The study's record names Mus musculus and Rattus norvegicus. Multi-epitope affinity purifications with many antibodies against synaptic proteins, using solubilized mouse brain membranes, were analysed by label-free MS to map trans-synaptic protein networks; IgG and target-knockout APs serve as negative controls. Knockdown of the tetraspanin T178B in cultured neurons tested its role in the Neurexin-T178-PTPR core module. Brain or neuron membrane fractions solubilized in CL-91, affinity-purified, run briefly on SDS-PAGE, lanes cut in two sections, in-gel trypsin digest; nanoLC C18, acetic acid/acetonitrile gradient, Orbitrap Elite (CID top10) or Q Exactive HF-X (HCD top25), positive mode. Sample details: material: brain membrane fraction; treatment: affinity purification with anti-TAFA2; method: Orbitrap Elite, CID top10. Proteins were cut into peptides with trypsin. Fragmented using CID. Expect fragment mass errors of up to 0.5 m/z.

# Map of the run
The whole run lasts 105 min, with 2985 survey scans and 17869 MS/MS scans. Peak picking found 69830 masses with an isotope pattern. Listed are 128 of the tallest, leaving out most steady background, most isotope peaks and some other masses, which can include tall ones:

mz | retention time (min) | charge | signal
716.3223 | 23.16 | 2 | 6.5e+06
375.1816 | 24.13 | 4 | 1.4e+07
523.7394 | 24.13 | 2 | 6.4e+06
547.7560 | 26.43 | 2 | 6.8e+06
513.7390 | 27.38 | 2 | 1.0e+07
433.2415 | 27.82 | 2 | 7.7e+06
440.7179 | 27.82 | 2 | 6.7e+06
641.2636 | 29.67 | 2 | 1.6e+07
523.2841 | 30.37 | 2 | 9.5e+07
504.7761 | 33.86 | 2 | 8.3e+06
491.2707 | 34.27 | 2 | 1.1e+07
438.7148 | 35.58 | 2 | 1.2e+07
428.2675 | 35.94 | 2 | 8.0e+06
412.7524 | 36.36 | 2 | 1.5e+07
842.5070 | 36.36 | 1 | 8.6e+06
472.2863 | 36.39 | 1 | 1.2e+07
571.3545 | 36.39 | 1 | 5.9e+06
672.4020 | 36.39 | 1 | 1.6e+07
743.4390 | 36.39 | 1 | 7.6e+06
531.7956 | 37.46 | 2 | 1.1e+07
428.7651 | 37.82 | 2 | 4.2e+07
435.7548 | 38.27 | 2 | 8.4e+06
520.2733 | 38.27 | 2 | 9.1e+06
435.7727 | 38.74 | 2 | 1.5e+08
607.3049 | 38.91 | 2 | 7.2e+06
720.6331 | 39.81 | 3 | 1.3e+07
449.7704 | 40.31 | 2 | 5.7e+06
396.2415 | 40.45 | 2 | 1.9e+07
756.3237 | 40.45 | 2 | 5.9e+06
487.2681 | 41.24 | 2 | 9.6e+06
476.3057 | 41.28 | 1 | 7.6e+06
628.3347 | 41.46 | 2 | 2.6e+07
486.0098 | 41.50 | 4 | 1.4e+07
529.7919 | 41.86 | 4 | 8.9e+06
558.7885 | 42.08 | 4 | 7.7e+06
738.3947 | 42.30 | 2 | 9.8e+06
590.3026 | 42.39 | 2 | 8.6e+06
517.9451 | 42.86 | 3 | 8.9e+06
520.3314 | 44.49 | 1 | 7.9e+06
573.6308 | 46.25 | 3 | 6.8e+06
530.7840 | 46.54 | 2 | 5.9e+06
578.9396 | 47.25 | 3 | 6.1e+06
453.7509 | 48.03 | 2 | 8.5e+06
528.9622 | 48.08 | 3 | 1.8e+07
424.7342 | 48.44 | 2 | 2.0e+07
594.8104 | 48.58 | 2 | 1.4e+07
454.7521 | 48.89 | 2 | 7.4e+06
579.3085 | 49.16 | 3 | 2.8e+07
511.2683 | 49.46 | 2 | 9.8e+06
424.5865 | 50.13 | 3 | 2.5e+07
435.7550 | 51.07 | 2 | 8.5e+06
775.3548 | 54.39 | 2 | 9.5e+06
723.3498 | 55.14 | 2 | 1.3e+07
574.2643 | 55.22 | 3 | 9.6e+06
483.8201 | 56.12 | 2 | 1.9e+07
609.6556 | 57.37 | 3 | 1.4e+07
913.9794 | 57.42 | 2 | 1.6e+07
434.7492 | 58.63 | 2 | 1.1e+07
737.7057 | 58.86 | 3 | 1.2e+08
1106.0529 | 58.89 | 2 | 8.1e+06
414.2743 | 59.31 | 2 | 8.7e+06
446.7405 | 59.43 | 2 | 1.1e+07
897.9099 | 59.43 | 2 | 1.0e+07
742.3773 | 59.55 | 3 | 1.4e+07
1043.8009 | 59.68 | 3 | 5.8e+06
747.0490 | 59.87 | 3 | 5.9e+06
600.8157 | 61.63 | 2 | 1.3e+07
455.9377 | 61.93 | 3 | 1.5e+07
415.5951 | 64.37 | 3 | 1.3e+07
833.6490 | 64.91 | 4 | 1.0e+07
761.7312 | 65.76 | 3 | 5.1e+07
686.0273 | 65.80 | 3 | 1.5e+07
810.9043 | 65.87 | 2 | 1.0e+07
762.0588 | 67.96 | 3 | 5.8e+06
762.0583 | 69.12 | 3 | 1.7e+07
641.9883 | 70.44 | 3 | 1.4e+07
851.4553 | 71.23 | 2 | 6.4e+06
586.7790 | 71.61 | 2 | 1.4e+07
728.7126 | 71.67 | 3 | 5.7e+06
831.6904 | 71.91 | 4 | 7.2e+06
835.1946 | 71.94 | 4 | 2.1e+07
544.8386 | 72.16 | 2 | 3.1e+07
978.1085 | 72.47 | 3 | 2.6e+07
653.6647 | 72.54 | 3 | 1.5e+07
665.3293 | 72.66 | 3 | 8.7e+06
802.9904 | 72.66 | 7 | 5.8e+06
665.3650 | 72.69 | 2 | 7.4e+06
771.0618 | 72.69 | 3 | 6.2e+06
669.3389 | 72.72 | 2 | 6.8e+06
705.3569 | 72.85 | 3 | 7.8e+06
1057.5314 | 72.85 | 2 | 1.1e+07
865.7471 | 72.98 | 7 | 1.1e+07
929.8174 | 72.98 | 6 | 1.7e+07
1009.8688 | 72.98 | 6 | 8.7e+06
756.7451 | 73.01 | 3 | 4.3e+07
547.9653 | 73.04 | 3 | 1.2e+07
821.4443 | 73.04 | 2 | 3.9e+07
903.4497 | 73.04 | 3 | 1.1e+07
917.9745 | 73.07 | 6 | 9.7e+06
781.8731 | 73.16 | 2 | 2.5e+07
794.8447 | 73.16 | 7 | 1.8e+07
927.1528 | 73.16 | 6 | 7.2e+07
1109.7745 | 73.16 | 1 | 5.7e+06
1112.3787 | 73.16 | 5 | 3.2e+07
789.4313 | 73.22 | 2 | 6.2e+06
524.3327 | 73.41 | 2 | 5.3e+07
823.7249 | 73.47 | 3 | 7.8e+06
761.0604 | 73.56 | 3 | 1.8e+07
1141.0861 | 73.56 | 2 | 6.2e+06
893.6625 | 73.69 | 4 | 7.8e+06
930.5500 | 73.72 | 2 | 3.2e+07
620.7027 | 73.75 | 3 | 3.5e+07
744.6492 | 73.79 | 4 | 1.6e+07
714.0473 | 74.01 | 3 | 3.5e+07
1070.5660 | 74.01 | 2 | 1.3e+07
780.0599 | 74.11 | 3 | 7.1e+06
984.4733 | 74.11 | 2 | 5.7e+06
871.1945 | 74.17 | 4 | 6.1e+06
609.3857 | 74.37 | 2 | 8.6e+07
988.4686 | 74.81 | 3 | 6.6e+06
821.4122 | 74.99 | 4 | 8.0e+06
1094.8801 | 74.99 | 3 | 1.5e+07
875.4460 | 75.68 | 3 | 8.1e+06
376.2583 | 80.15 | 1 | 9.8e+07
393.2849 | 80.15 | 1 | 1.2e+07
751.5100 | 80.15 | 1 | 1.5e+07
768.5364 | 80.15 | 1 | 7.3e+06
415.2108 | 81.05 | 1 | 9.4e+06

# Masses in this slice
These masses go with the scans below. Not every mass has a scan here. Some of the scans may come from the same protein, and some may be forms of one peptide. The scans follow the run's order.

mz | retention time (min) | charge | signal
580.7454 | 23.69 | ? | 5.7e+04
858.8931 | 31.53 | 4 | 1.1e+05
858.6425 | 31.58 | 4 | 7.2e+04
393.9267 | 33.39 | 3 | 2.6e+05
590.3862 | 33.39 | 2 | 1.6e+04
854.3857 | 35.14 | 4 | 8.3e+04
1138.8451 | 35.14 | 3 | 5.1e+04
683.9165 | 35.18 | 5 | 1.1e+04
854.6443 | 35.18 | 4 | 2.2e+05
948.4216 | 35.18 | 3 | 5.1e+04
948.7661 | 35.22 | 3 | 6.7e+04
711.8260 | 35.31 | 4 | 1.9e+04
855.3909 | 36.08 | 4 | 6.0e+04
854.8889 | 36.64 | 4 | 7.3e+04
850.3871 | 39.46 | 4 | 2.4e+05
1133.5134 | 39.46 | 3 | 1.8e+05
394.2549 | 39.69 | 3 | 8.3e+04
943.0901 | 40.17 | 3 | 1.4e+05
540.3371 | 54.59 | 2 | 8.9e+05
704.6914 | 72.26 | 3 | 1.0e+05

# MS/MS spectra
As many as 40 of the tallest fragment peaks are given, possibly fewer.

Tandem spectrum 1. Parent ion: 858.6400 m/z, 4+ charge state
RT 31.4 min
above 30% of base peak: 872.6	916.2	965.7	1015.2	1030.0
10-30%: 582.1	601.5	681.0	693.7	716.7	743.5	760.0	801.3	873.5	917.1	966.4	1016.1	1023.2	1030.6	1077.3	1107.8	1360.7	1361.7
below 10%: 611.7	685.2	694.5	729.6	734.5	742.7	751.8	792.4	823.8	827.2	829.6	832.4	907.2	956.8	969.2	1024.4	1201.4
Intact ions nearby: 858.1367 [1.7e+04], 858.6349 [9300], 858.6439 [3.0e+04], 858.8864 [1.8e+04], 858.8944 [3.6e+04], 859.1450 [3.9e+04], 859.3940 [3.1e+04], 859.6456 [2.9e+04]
Interpreted peaks: 582.1 [y16+++], 681.0 [y12++], 716.7 [y13++], 751.8 [b14++], 760.0 [y14++], 801.3 [b15++], 823.8 [y15++], 832.4 [y7], 872.6 [y16++], 916.2 [y17++], 965.7 [y18++], 1015.2 [y19++], 1030.0 [y29+++], 1107.8 [y21++], 1201.4 [b11-NH3], 1360.7 [y12], 1361.7 [y12 isotope]
Proposed sequence: QSEPNSM[+15.9949]DKNAGQVVSPQSAPAC[+57.0215]AENKNDVSR (prob. 0.90)
Source protein: Sodium-driven chloride bicarbonate exchanger (Slc4a10, Q5DTL9)

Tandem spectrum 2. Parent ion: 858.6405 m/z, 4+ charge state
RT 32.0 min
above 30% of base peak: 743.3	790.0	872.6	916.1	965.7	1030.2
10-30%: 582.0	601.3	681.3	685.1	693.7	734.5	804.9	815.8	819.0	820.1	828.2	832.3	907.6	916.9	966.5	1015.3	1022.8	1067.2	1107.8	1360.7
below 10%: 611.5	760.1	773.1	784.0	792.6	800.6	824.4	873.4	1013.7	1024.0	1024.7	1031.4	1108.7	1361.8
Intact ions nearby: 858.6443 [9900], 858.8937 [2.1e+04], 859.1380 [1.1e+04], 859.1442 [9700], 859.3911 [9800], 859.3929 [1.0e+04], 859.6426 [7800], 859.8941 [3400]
Same precursor as scan 1. The peaks in common include scan 1's y7, y12, y16++, y16+++, y17++, y18++, y21++ and y29+++.
Interpreted peaks: 582.0 [y16+++], 773.1 [b7-NH3], 790.0 [b7], 800.6 [y23+++], 832.3 [y7], 872.6 [y16++], 916.1 [y17++], 965.7 [y18++], 1024.7 [b29+++], 1030.2 [y29+++], 1107.8 [y21++], 1360.7 [y12], 1361.8 [y12 isotope]
Proposed sequence: QSEPNSM[+15.9949]DKNAGQVVSPQSAPAC[+57.0215]AENKNDVSR (prob. 0.90)
Source protein: Sodium-driven chloride bicarbonate exchanger (Slc4a10, Q5DTL9)

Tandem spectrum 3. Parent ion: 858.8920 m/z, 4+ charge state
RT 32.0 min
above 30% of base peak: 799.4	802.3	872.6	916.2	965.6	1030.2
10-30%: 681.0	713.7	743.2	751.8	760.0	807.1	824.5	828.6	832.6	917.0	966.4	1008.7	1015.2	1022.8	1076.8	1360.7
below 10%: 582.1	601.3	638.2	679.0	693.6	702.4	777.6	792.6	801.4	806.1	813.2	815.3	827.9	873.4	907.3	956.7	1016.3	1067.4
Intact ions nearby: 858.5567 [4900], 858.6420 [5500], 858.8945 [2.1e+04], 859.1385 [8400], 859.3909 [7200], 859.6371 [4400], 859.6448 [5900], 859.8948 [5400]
Interpreted peaks: 582.1 [y16+++], 681.0 [y12++], 702.4 [b13++], 751.8 [b14++], 760.0 [y14++], 801.4 [b15++], 815.3 [y7-NH3], 832.6 [y7], 872.6 [y16++], 916.2 [y17++], 965.6 [y18++], 1015.2 [y19++], 1030.2 [y29+++], 1360.7 [y12]
Proposed sequence: QSEPNSM[+15.9949]DKNAGQVVSPQSAPAC[+57.0215]AENKNDVSR with an M+1 precursor (prob. 0.85)
Source protein: Sodium-driven chloride bicarbonate exchanger (Slc4a10, Q5DTL9)

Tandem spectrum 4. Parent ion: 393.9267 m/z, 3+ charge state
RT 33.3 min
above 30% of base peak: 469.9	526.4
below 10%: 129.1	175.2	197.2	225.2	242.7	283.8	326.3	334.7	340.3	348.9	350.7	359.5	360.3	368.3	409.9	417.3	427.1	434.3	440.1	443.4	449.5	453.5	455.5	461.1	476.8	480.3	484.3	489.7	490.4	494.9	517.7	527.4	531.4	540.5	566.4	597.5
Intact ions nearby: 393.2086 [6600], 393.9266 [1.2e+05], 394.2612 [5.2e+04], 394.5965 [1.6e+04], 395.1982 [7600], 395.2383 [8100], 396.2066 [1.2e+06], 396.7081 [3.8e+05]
Interpreted peaks: 434.3 [y7++], 469.9 [y8++], 484.3 [y4], 526.4 [y9++]
Proposed sequence: KLANRIPIVR (prob. 0.99)
Source protein: Sodium-driven chloride bicarbonate exchanger (Slc4a10, Q5DTL9)

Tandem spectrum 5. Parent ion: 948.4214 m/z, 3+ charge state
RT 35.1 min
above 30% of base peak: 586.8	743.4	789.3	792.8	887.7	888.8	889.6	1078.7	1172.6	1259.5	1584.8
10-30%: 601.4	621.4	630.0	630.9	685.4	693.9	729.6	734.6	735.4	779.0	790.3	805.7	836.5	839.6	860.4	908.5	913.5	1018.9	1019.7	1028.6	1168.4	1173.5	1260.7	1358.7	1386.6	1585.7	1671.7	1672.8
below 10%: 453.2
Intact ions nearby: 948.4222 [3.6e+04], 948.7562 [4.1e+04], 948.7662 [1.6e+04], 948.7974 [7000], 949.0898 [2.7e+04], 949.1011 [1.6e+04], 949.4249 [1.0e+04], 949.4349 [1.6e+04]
Interpreted peaks: 586.8 [y11++], 601.4 [b11++], 630.0 [b12++], 693.9 [b13++], 729.6 [y14++], 743.4 [b14++], 789.3 [y7], 790.3 [y7 isotope], 792.8 [b15++], 836.5 [b16++], 839.6 [y24+++], 860.4 [y8], 1018.9 [b20-H2O++], 1172.6 [y11], 1173.5 [y11 isotope], 1259.5 [y12], 1260.7 [y12 isotope], 1358.7 [y13], 1386.6 [b13], 1584.8 [b15], 1671.7 [b16], 1672.8 [b16 isotope]
Proposed sequence: [-17.0265]-QSEPNSM[+15.9949]DKNAGQVVSPQSAPAC[+57.0215]AENK (prob. 0.90)
Source protein: Sodium-driven chloride bicarbonate exchanger (Slc4a10, Q5DTL9)

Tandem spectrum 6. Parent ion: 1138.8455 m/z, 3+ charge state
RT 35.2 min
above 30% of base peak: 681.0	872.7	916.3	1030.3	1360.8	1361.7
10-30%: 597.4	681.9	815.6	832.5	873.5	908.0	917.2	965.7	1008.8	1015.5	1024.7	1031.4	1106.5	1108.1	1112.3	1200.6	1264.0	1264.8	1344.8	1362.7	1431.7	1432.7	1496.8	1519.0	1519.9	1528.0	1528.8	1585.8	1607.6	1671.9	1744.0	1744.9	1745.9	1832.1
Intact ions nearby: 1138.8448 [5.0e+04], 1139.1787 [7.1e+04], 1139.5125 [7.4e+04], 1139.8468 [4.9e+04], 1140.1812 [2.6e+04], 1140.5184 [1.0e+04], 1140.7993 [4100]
Relative to scan 1, this peptide measures about 17.02 Da lighter. Shared peaks include that scan's y7, y12, y12++, y16++, y17++ and y18++.
Interpreted peaks: 681.0 [y12++], 815.6 [y7-NH3], 832.5 [y7], 872.7 [y16++], 916.3 [y17++], 965.7 [y18++], 1015.5 [y19++ or y9-NH3], 1112.3 [b22++], 1360.8 [y12], 1361.7 [y12 isotope], 1431.7 [y13], 1432.7 [y13 isotope], 1519.0 [b29-H2O++ or y14], 1528.0 [b29++], 1671.9 [b16], 1744.0 [y16], 1744.9 [y16 isotope]
Proposed sequence: [-17.0265]-QSEPNSM[+15.9949]DKNAGQVVSPQSAPAC[+57.0215]AENKNDVSR (prob. 0.90)
Source protein: Sodium-driven chloride bicarbonate exchanger (Slc4a10, Q5DTL9)

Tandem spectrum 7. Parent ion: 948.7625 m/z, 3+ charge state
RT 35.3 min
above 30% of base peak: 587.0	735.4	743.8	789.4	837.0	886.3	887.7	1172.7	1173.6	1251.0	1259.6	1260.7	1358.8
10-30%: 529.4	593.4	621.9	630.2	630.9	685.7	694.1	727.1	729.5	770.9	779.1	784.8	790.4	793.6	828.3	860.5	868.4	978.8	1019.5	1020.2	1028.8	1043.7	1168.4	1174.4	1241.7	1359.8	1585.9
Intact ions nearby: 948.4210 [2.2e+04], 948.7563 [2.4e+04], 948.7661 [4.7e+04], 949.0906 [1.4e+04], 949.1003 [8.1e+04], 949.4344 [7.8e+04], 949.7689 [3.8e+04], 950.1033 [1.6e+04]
Relative to scan 5, this peptide measures about 1.02 Da heavier. The peaks in common include scan 5's b14++, y7, y8, y11, y11++ and y14++.
Interpreted peaks: 587.0 [y11++], 630.2 [b12++ or y12++], 729.5 [y14++], 743.8 [b14++], 789.4 [y7], 790.4 [y7 isotope], 793.6 [y15++ or b15++], 837.0 [b16++], 860.5 [y8], 978.8 [y19++], 1019.5 [b20-H2O++], 1028.8 [b20++], 1172.7 [y11], 1173.6 [y11 isotope], 1251.0 [y24++], 1259.6 [y12 or b12], 1358.8 [y26++ or y13], 1585.9 [y15 or b15]
Proposed sequence: QSEPNSMDKNAGQVVSPQSAPAC[+57.0215]AENK (prob. 0.90)
Source protein: Sodium-driven chloride bicarbonate exchanger (Slc4a10, Q5DTL9)

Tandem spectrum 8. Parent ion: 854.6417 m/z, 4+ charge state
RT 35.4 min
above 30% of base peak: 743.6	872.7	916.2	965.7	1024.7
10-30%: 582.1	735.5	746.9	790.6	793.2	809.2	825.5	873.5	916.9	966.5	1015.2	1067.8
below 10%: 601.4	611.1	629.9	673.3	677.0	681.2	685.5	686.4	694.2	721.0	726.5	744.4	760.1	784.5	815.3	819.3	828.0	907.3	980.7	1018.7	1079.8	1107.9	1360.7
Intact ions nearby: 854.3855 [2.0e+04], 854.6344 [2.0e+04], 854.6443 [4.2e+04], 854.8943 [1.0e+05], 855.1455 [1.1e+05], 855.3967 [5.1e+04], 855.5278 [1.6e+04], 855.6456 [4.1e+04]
Compared with scan 1, this peptide measures about 15.99 Da lighter. Shared peaks include that scan's y12++, y14++, y16++, y16+++, y17++, y18++, y19++ and y21++. Moved by the same mass, divided by the ion's charge: scan 1's b14++ to 743.6, b15++ to 793.2, y29+++ to 1024.7.
Interpreted peaks: 582.1 [y16+++], 611.1 [y17+++], 677.0 [y19+++], 681.2 [y12++], 743.6 [b14++], 760.1 [y14++], 793.2 [b15++], 828.0 [b16-H2O++], 872.7 [y16++], 916.2 [y17++], 965.7 [y18++], 1015.2 [y19++], 1024.7 [y29+++], 1067.8 [y30+++ or b21-H2O++], 1107.9 [y21++], 1360.7 [y12]
Proposed sequence: QSEPNSMDKNAGQVVSPQSAPAC[+57.0215]AENKNDVSR (prob. 0.90)
Source protein: Sodium-driven chloride bicarbonate exchanger (Slc4a10, Q5DTL9)

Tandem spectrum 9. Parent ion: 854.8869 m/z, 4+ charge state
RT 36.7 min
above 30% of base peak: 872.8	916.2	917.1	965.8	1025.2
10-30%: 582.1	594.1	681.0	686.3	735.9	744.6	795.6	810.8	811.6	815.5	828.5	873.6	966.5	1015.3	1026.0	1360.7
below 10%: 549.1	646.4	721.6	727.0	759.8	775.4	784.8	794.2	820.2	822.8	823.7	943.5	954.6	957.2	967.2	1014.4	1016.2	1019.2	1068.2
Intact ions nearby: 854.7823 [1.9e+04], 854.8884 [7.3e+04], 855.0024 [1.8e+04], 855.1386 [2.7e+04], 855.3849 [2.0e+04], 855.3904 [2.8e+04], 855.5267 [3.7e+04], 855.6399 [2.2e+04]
Interpreted peaks: 582.1 [y16+++], 681.0 [y12++], 744.6 [b14++], 759.8 [y14++], 775.4 [b7], 794.2 [b15++], 815.5 [y7-NH3], 828.5 [b16-H2O++], 872.8 [y16++], 916.2 [y17++], 943.5 [y8-H2O], 965.8 [y18++], 1014.4 [y9-H2O], 1015.3 [y19++], 1025.2 [y29+++], 1360.7 [y12]
Proposed sequence: QSEPN[+0.9840]SMDKNAGQVVSPQSAPAC[+57.0215]AENKNDVSR (prob. 0.20) or Q[+0.9840]SEPNSMDKNAGQVVSPQSAPAC[+57.0215]AENKNDVSR (prob. 0.20) or QSEPNSMDKN[+0.9840]AGQVVSPQSAPAC[+57.0215]AENKNDVSR (prob. 0.15) or QSEPNSMDKNAGQVVSPQ[+0.9840]SAPAC[+57.0215]AENKNDVSR (prob. 0.15)
The site of the modification is ambiguous.
Source protein: Sodium-driven chloride bicarbonate exchanger (Slc4a10, Q5DTL9), if the peptide is right

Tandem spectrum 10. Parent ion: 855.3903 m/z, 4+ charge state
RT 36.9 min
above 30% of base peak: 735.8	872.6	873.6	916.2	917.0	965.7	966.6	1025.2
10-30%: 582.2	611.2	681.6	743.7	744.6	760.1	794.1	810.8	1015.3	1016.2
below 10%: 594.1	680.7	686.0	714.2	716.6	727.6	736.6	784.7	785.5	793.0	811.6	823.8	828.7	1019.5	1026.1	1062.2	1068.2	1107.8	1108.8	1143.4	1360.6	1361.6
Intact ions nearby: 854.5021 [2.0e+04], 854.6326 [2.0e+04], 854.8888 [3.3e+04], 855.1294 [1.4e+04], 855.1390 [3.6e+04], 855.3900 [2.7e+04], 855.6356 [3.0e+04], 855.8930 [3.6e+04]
Interpreted peaks: 681.6 [y12++], 743.7 [b14++], 872.6 [y16++], 916.2 [y17++], 965.7 [y18++], 1015.3 [y19++ or y9-H2O], 1025.2 [y29+++], 1068.2 [b21-H2O++ or y30+++], 1143.4 [y22++], 1361.6 [y12]
Proposed sequence: QSEPNSMDKNAGQVVSPQSAPAC[+57.0215]AENKN[+0.9840]DVSR with an M+2 precursor (prob. 0.20) or QSEPNSMDKNAGQVVSPQSAPAC[+57.0215]AEN[+0.9840]KNDVSR with an M+2 precursor (prob. 0.20) or QSEPN[+0.9840]SMDKNAGQVVSPQSAPAC[+57.0215]AENKNDVSR with an M+2 precursor (prob. 0.15) or QSEPNSMDKN[+0.9840]AGQVVSPQSAPAC[+57.0215]AENKNDVSR with an M+2 precursor (prob. 0.10)
Source protein: Sodium-driven chloride bicarbonate exchanger (Slc4a10, Q5DTL9), if the peptide is right

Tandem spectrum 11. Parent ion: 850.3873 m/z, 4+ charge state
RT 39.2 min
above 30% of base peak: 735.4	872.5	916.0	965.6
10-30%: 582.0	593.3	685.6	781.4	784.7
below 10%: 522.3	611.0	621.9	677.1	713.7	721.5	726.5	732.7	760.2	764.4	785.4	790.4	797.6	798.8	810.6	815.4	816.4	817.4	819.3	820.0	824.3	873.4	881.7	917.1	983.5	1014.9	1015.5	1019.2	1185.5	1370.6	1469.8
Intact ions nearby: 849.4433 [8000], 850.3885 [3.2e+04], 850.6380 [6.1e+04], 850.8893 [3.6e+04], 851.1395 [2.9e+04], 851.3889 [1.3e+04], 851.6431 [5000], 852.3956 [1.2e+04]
Relative to scan 8, the neutral mass is about 17.02 Da lighter. Shared peaks include scan 8's y14++, y16+++, y17++, y18++ and y19++. Moved by the same mass, divided by the ion's charge: scan 8's b14++ to 735.4, b15++ to 784.7.
Interpreted peaks: 522.3 [b5-NH3], 582.0 [y16+++], 593.3 [b11++], 621.9 [b12++], 677.1 [y19+++ or b13-H2O++], 685.6 [b13++], 735.4 [b14++], 760.2 [y14++], 784.7 [b15++], 815.4 [y7-NH3], 872.5 [y16++ or b8], 881.7 [y25+++], 916.0 [y17++], 965.6 [y18++], 983.5 [b9-NH3], 1014.9 [y19++], 1185.5 [b11], 1370.6 [b13], 1469.8 [b14]
Proposed sequence: [-17.0265]-QSEPNSMDKNAGQVVSPQSAPAC[+57.0215]AENKNDVSR (prob. 0.90)
Source protein: Sodium-driven chloride bicarbonate exchanger (Slc4a10, Q5DTL9)

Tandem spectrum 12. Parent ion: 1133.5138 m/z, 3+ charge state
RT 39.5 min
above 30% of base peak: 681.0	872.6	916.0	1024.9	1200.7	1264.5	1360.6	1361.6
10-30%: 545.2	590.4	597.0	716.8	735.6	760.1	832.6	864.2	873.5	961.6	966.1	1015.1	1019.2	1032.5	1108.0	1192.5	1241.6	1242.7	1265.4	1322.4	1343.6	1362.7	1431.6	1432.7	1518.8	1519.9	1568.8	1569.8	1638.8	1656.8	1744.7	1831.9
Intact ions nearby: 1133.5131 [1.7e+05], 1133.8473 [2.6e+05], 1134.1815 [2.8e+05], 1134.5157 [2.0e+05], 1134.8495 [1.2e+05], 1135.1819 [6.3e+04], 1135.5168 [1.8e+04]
Same neutral mass as scan 11, at another charge and at about the same time. The peaks in common include that scan's b14++, y14++, y17++ and y19++.
Interpreted peaks: 590.4 [y5], 597.0 [y10++], 681.0 [y12++], 735.6 [b14++], 760.1 [y14++], 832.6 [y7], 872.6 [y16++], 916.0 [y17++], 961.6 [y8], 1015.1 [y19++], 1024.9 [y29+++], 1032.5 [y9], 1192.5 [y10], 1242.7 [b12], 1264.5 [y24++], 1343.6 [y12-NH3], 1360.6 [y12], 1361.6 [y12 isotope], 1431.6 [y13], 1518.8 [y14], 1519.9 [b29++], 1568.8 [b15], 1569.8 [b15 isotope], 1638.8 [b16-NH3]
Proposed sequence: [-17.0265]-QSEPNSMDKNAGQVVSPQSAPAC[+57.0215]AENKNDVSR (prob. 0.90)
Source protein: Sodium-driven chloride bicarbonate exchanger (Slc4a10, Q5DTL9)

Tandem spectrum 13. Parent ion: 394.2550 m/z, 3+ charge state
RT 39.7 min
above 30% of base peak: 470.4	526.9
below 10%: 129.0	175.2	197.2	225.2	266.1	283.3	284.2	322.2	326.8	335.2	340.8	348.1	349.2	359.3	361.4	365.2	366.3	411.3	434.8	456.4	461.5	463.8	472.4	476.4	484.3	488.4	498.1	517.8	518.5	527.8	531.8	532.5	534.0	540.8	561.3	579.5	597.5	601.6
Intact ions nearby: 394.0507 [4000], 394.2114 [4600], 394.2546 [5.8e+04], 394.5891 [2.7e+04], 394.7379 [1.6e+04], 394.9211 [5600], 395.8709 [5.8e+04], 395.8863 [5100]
Compared with scan 4, this peptide measures about 0.98 Da heavier. Shared peaks include scan 4's y4, y8++ and y9++.
Interpreted peaks: 225.2 [b2-NH3], 349.2 [b6++], 434.8 [y7++], 470.4 [y8++], 484.3 [y4], 526.9 [y9++]
Proposed sequence: KLAN[+0.9840]RIPIVR (prob. 0.98)
Source protein: Sodium-driven chloride bicarbonate exchanger (Slc4a10, Q5DTL9)

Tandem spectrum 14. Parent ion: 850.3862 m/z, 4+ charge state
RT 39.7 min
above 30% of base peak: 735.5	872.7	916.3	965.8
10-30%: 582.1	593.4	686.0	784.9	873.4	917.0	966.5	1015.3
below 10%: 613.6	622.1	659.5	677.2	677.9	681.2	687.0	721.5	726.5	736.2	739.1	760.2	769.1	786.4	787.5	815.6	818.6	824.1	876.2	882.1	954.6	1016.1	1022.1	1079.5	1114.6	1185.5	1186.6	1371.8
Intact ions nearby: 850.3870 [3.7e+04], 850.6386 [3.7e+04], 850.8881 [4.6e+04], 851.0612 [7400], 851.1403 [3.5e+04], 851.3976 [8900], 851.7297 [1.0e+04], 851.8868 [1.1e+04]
Same neutral mass as scan 12, in a different charge state and at about the same time. Shared peaks include scan 12's b14++, y16++ and y17++.
Interpreted peaks: 582.1 [y16+++], 593.4 [b11++], 622.1 [b12++], 686.0 [b13++], 735.5 [b14++], 784.9 [b15++], 824.1 [y15++], 872.7 [y16++], 916.3 [y17++], 965.8 [y18++], 1015.3 [y19++ or y9-NH3], 1114.6 [b10], 1185.5 [b11], 1186.6 [b11 isotope]
Proposed sequence: [-17.0265]-QSEPNSMDKNAGQVVSPQSAPAC[+57.0215]AENKNDVSR (prob. 0.90)
Source protein: Sodium-driven chloride bicarbonate exchanger (Slc4a10, Q5DTL9)

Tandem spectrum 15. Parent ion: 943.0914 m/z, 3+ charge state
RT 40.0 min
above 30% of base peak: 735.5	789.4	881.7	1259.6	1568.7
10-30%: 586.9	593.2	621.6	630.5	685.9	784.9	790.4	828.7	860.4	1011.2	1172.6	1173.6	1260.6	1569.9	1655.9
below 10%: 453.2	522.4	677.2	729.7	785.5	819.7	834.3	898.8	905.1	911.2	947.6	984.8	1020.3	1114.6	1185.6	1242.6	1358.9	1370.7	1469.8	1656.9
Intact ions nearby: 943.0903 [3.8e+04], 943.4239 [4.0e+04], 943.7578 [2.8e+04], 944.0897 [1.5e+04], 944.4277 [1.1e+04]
Compared with scan 5, this peptide measures about 15.99 Da lighter. The peaks in common include that scan's y7, y8, y11, y11++, y12 and y14++. Shifted by that mass, divided by the ion's charge: that scan's b11++ to 593.2, b13 to 1370.7, b13++ to 685.9, b14++ to 735.5, b15 to 1568.7.
Interpreted peaks: 586.9 [y11++], 593.2 [b11++], 630.5 [y12++], 685.9 [b13++], 729.7 [y14++], 735.5 [b14++], 784.9 [b15++], 789.4 [y7], 790.4 [y7 isotope], 828.7 [b16++], 834.3 [y24+++], 860.4 [y8], 947.6 [y9], 984.8 [b19++], 1011.2 [b20-H2O++], 1020.3 [b20++], 1114.6 [b10], 1172.6 [y11], 1173.6 [y11 isotope], 1185.6 [b11], 1259.6 [y12], 1260.6 [y12 isotope], 1370.7 [b13], 1469.8 [b14], 1568.7 [b15], 1569.9 [b15 isotope], 1655.9 [b16], 1656.9 [b16 isotope]
Proposed sequence: [-17.0265]-QSEPNSMDKNAGQVVSPQSAPAC[+57.0215]AENK (prob. 0.90)
Source protein: Sodium-driven chloride bicarbonate exchanger (Slc4a10, Q5DTL9)

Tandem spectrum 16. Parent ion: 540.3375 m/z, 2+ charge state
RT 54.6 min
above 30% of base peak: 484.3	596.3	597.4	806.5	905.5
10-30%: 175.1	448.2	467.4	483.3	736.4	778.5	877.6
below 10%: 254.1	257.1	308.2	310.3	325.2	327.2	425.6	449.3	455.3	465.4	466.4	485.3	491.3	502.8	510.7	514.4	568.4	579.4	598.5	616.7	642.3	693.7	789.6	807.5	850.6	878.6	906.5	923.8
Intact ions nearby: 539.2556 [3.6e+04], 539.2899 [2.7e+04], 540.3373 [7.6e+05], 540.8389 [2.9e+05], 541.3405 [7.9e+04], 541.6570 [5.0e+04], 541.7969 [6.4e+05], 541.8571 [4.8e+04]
Interpreted peaks: 175.1 [y1], 257.1 [y2-NH3], 310.3 [b3-NH3], 327.2 [b3], 455.3 [a4], 465.4 [b4-H2O], 467.4 [y4-NH3], 483.3 [b4], 484.3 [y4], 485.3 [y4 isotope], 568.4 [a5], 579.4 [b5-NH3 or y5-H2O], 596.3 [b5], 597.4 [y5], 598.5 [y5 isotope], 736.4 [y6-NH3], 778.5 [a7], 789.6 [b7-NH3], 806.5 [b7], 807.5 [b7 isotope], 850.6 [y7-NH3], 877.6 [a8], 905.5 [b8], 906.5 [b8 isotope]
Proposed sequence: [+27.9949]-LANRIPIVR (prob. 0.85)
Source protein: Sodium-driven chloride bicarbonate exchanger (Slc4a10, Q5DTL9)

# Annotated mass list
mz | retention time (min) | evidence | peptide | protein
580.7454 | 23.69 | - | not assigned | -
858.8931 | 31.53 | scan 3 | QSEPNSM[+15.9949]DKNAGQVVSPQSAPAC[+57.0215]AENKNDVSR with an M+1 precursor | Slc4a10
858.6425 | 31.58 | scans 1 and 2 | QSEPNSM[+15.9949]DKNAGQVVSPQSAPAC[+57.0215]AENKNDVSR | Slc4a10
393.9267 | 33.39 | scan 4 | KLANRIPIVR | Slc4a10
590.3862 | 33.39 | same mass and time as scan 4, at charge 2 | KLANRIPIVR | Slc4a10
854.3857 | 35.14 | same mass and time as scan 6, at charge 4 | [-17.0265]-QSEPNSM[+15.9949]DKNAGQVVSPQSAPAC[+57.0215]AENKNDVSR | Slc4a10
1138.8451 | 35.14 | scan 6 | [-17.0265]-QSEPNSM[+15.9949]DKNAGQVVSPQSAPAC[+57.0215]AENKNDVSR | Slc4a10
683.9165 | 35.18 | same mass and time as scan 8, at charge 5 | QSEPNSMDKNAGQVVSPQSAPAC[+57.0215]AENKNDVSR | Slc4a10
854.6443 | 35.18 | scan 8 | QSEPNSMDKNAGQVVSPQSAPAC[+57.0215]AENKNDVSR | Slc4a10
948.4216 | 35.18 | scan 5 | [-17.0265]-QSEPNSM[+15.9949]DKNAGQVVSPQSAPAC[+57.0215]AENK | Slc4a10
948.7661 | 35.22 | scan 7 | QSEPNSMDKNAGQVVSPQSAPAC[+57.0215]AENK | Slc4a10
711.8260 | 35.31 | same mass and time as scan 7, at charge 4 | QSEPNSMDKNAGQVVSPQSAPAC[+57.0215]AENK | Slc4a10
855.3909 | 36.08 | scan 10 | QSEPNSMDKNAGQVVSPQSAPAC[+57.0215]AENKN[+0.9840]DVSR with an M+2 precursor (only a guess) | Slc4a10, if the peptide is right
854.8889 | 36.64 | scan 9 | QSEPN[+0.9840]SMDKNAGQVVSPQSAPAC[+57.0215]AENKNDVSR (only a guess) | Slc4a10, if the peptide is right
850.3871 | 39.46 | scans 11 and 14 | [-17.0265]-QSEPNSMDKNAGQVVSPQSAPAC[+57.0215]AENKNDVSR | Slc4a10
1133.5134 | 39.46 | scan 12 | [-17.0265]-QSEPNSMDKNAGQVVSPQSAPAC[+57.0215]AENKNDVSR | Slc4a10
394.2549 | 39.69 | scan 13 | KLAN[+0.9840]RIPIVR | Slc4a10
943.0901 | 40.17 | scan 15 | [-17.0265]-QSEPNSMDKNAGQVVSPQSAPAC[+57.0215]AENK | Slc4a10
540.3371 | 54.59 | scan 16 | [+27.9949]-LANRIPIVR | Slc4a10
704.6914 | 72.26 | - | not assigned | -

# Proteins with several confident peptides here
- Scans 1, 2, 3, 4, 5, 6, 7, 8, 11, 12, 13, 14, 15 and 16: 4 peptides of Sodium-driven chloride bicarbonate exchanger (Slc4a10, Q5DTL9). These scans cover residues 228-237 and 246-277 of its 1118 residues. Scans 9 and 10 may belong here too.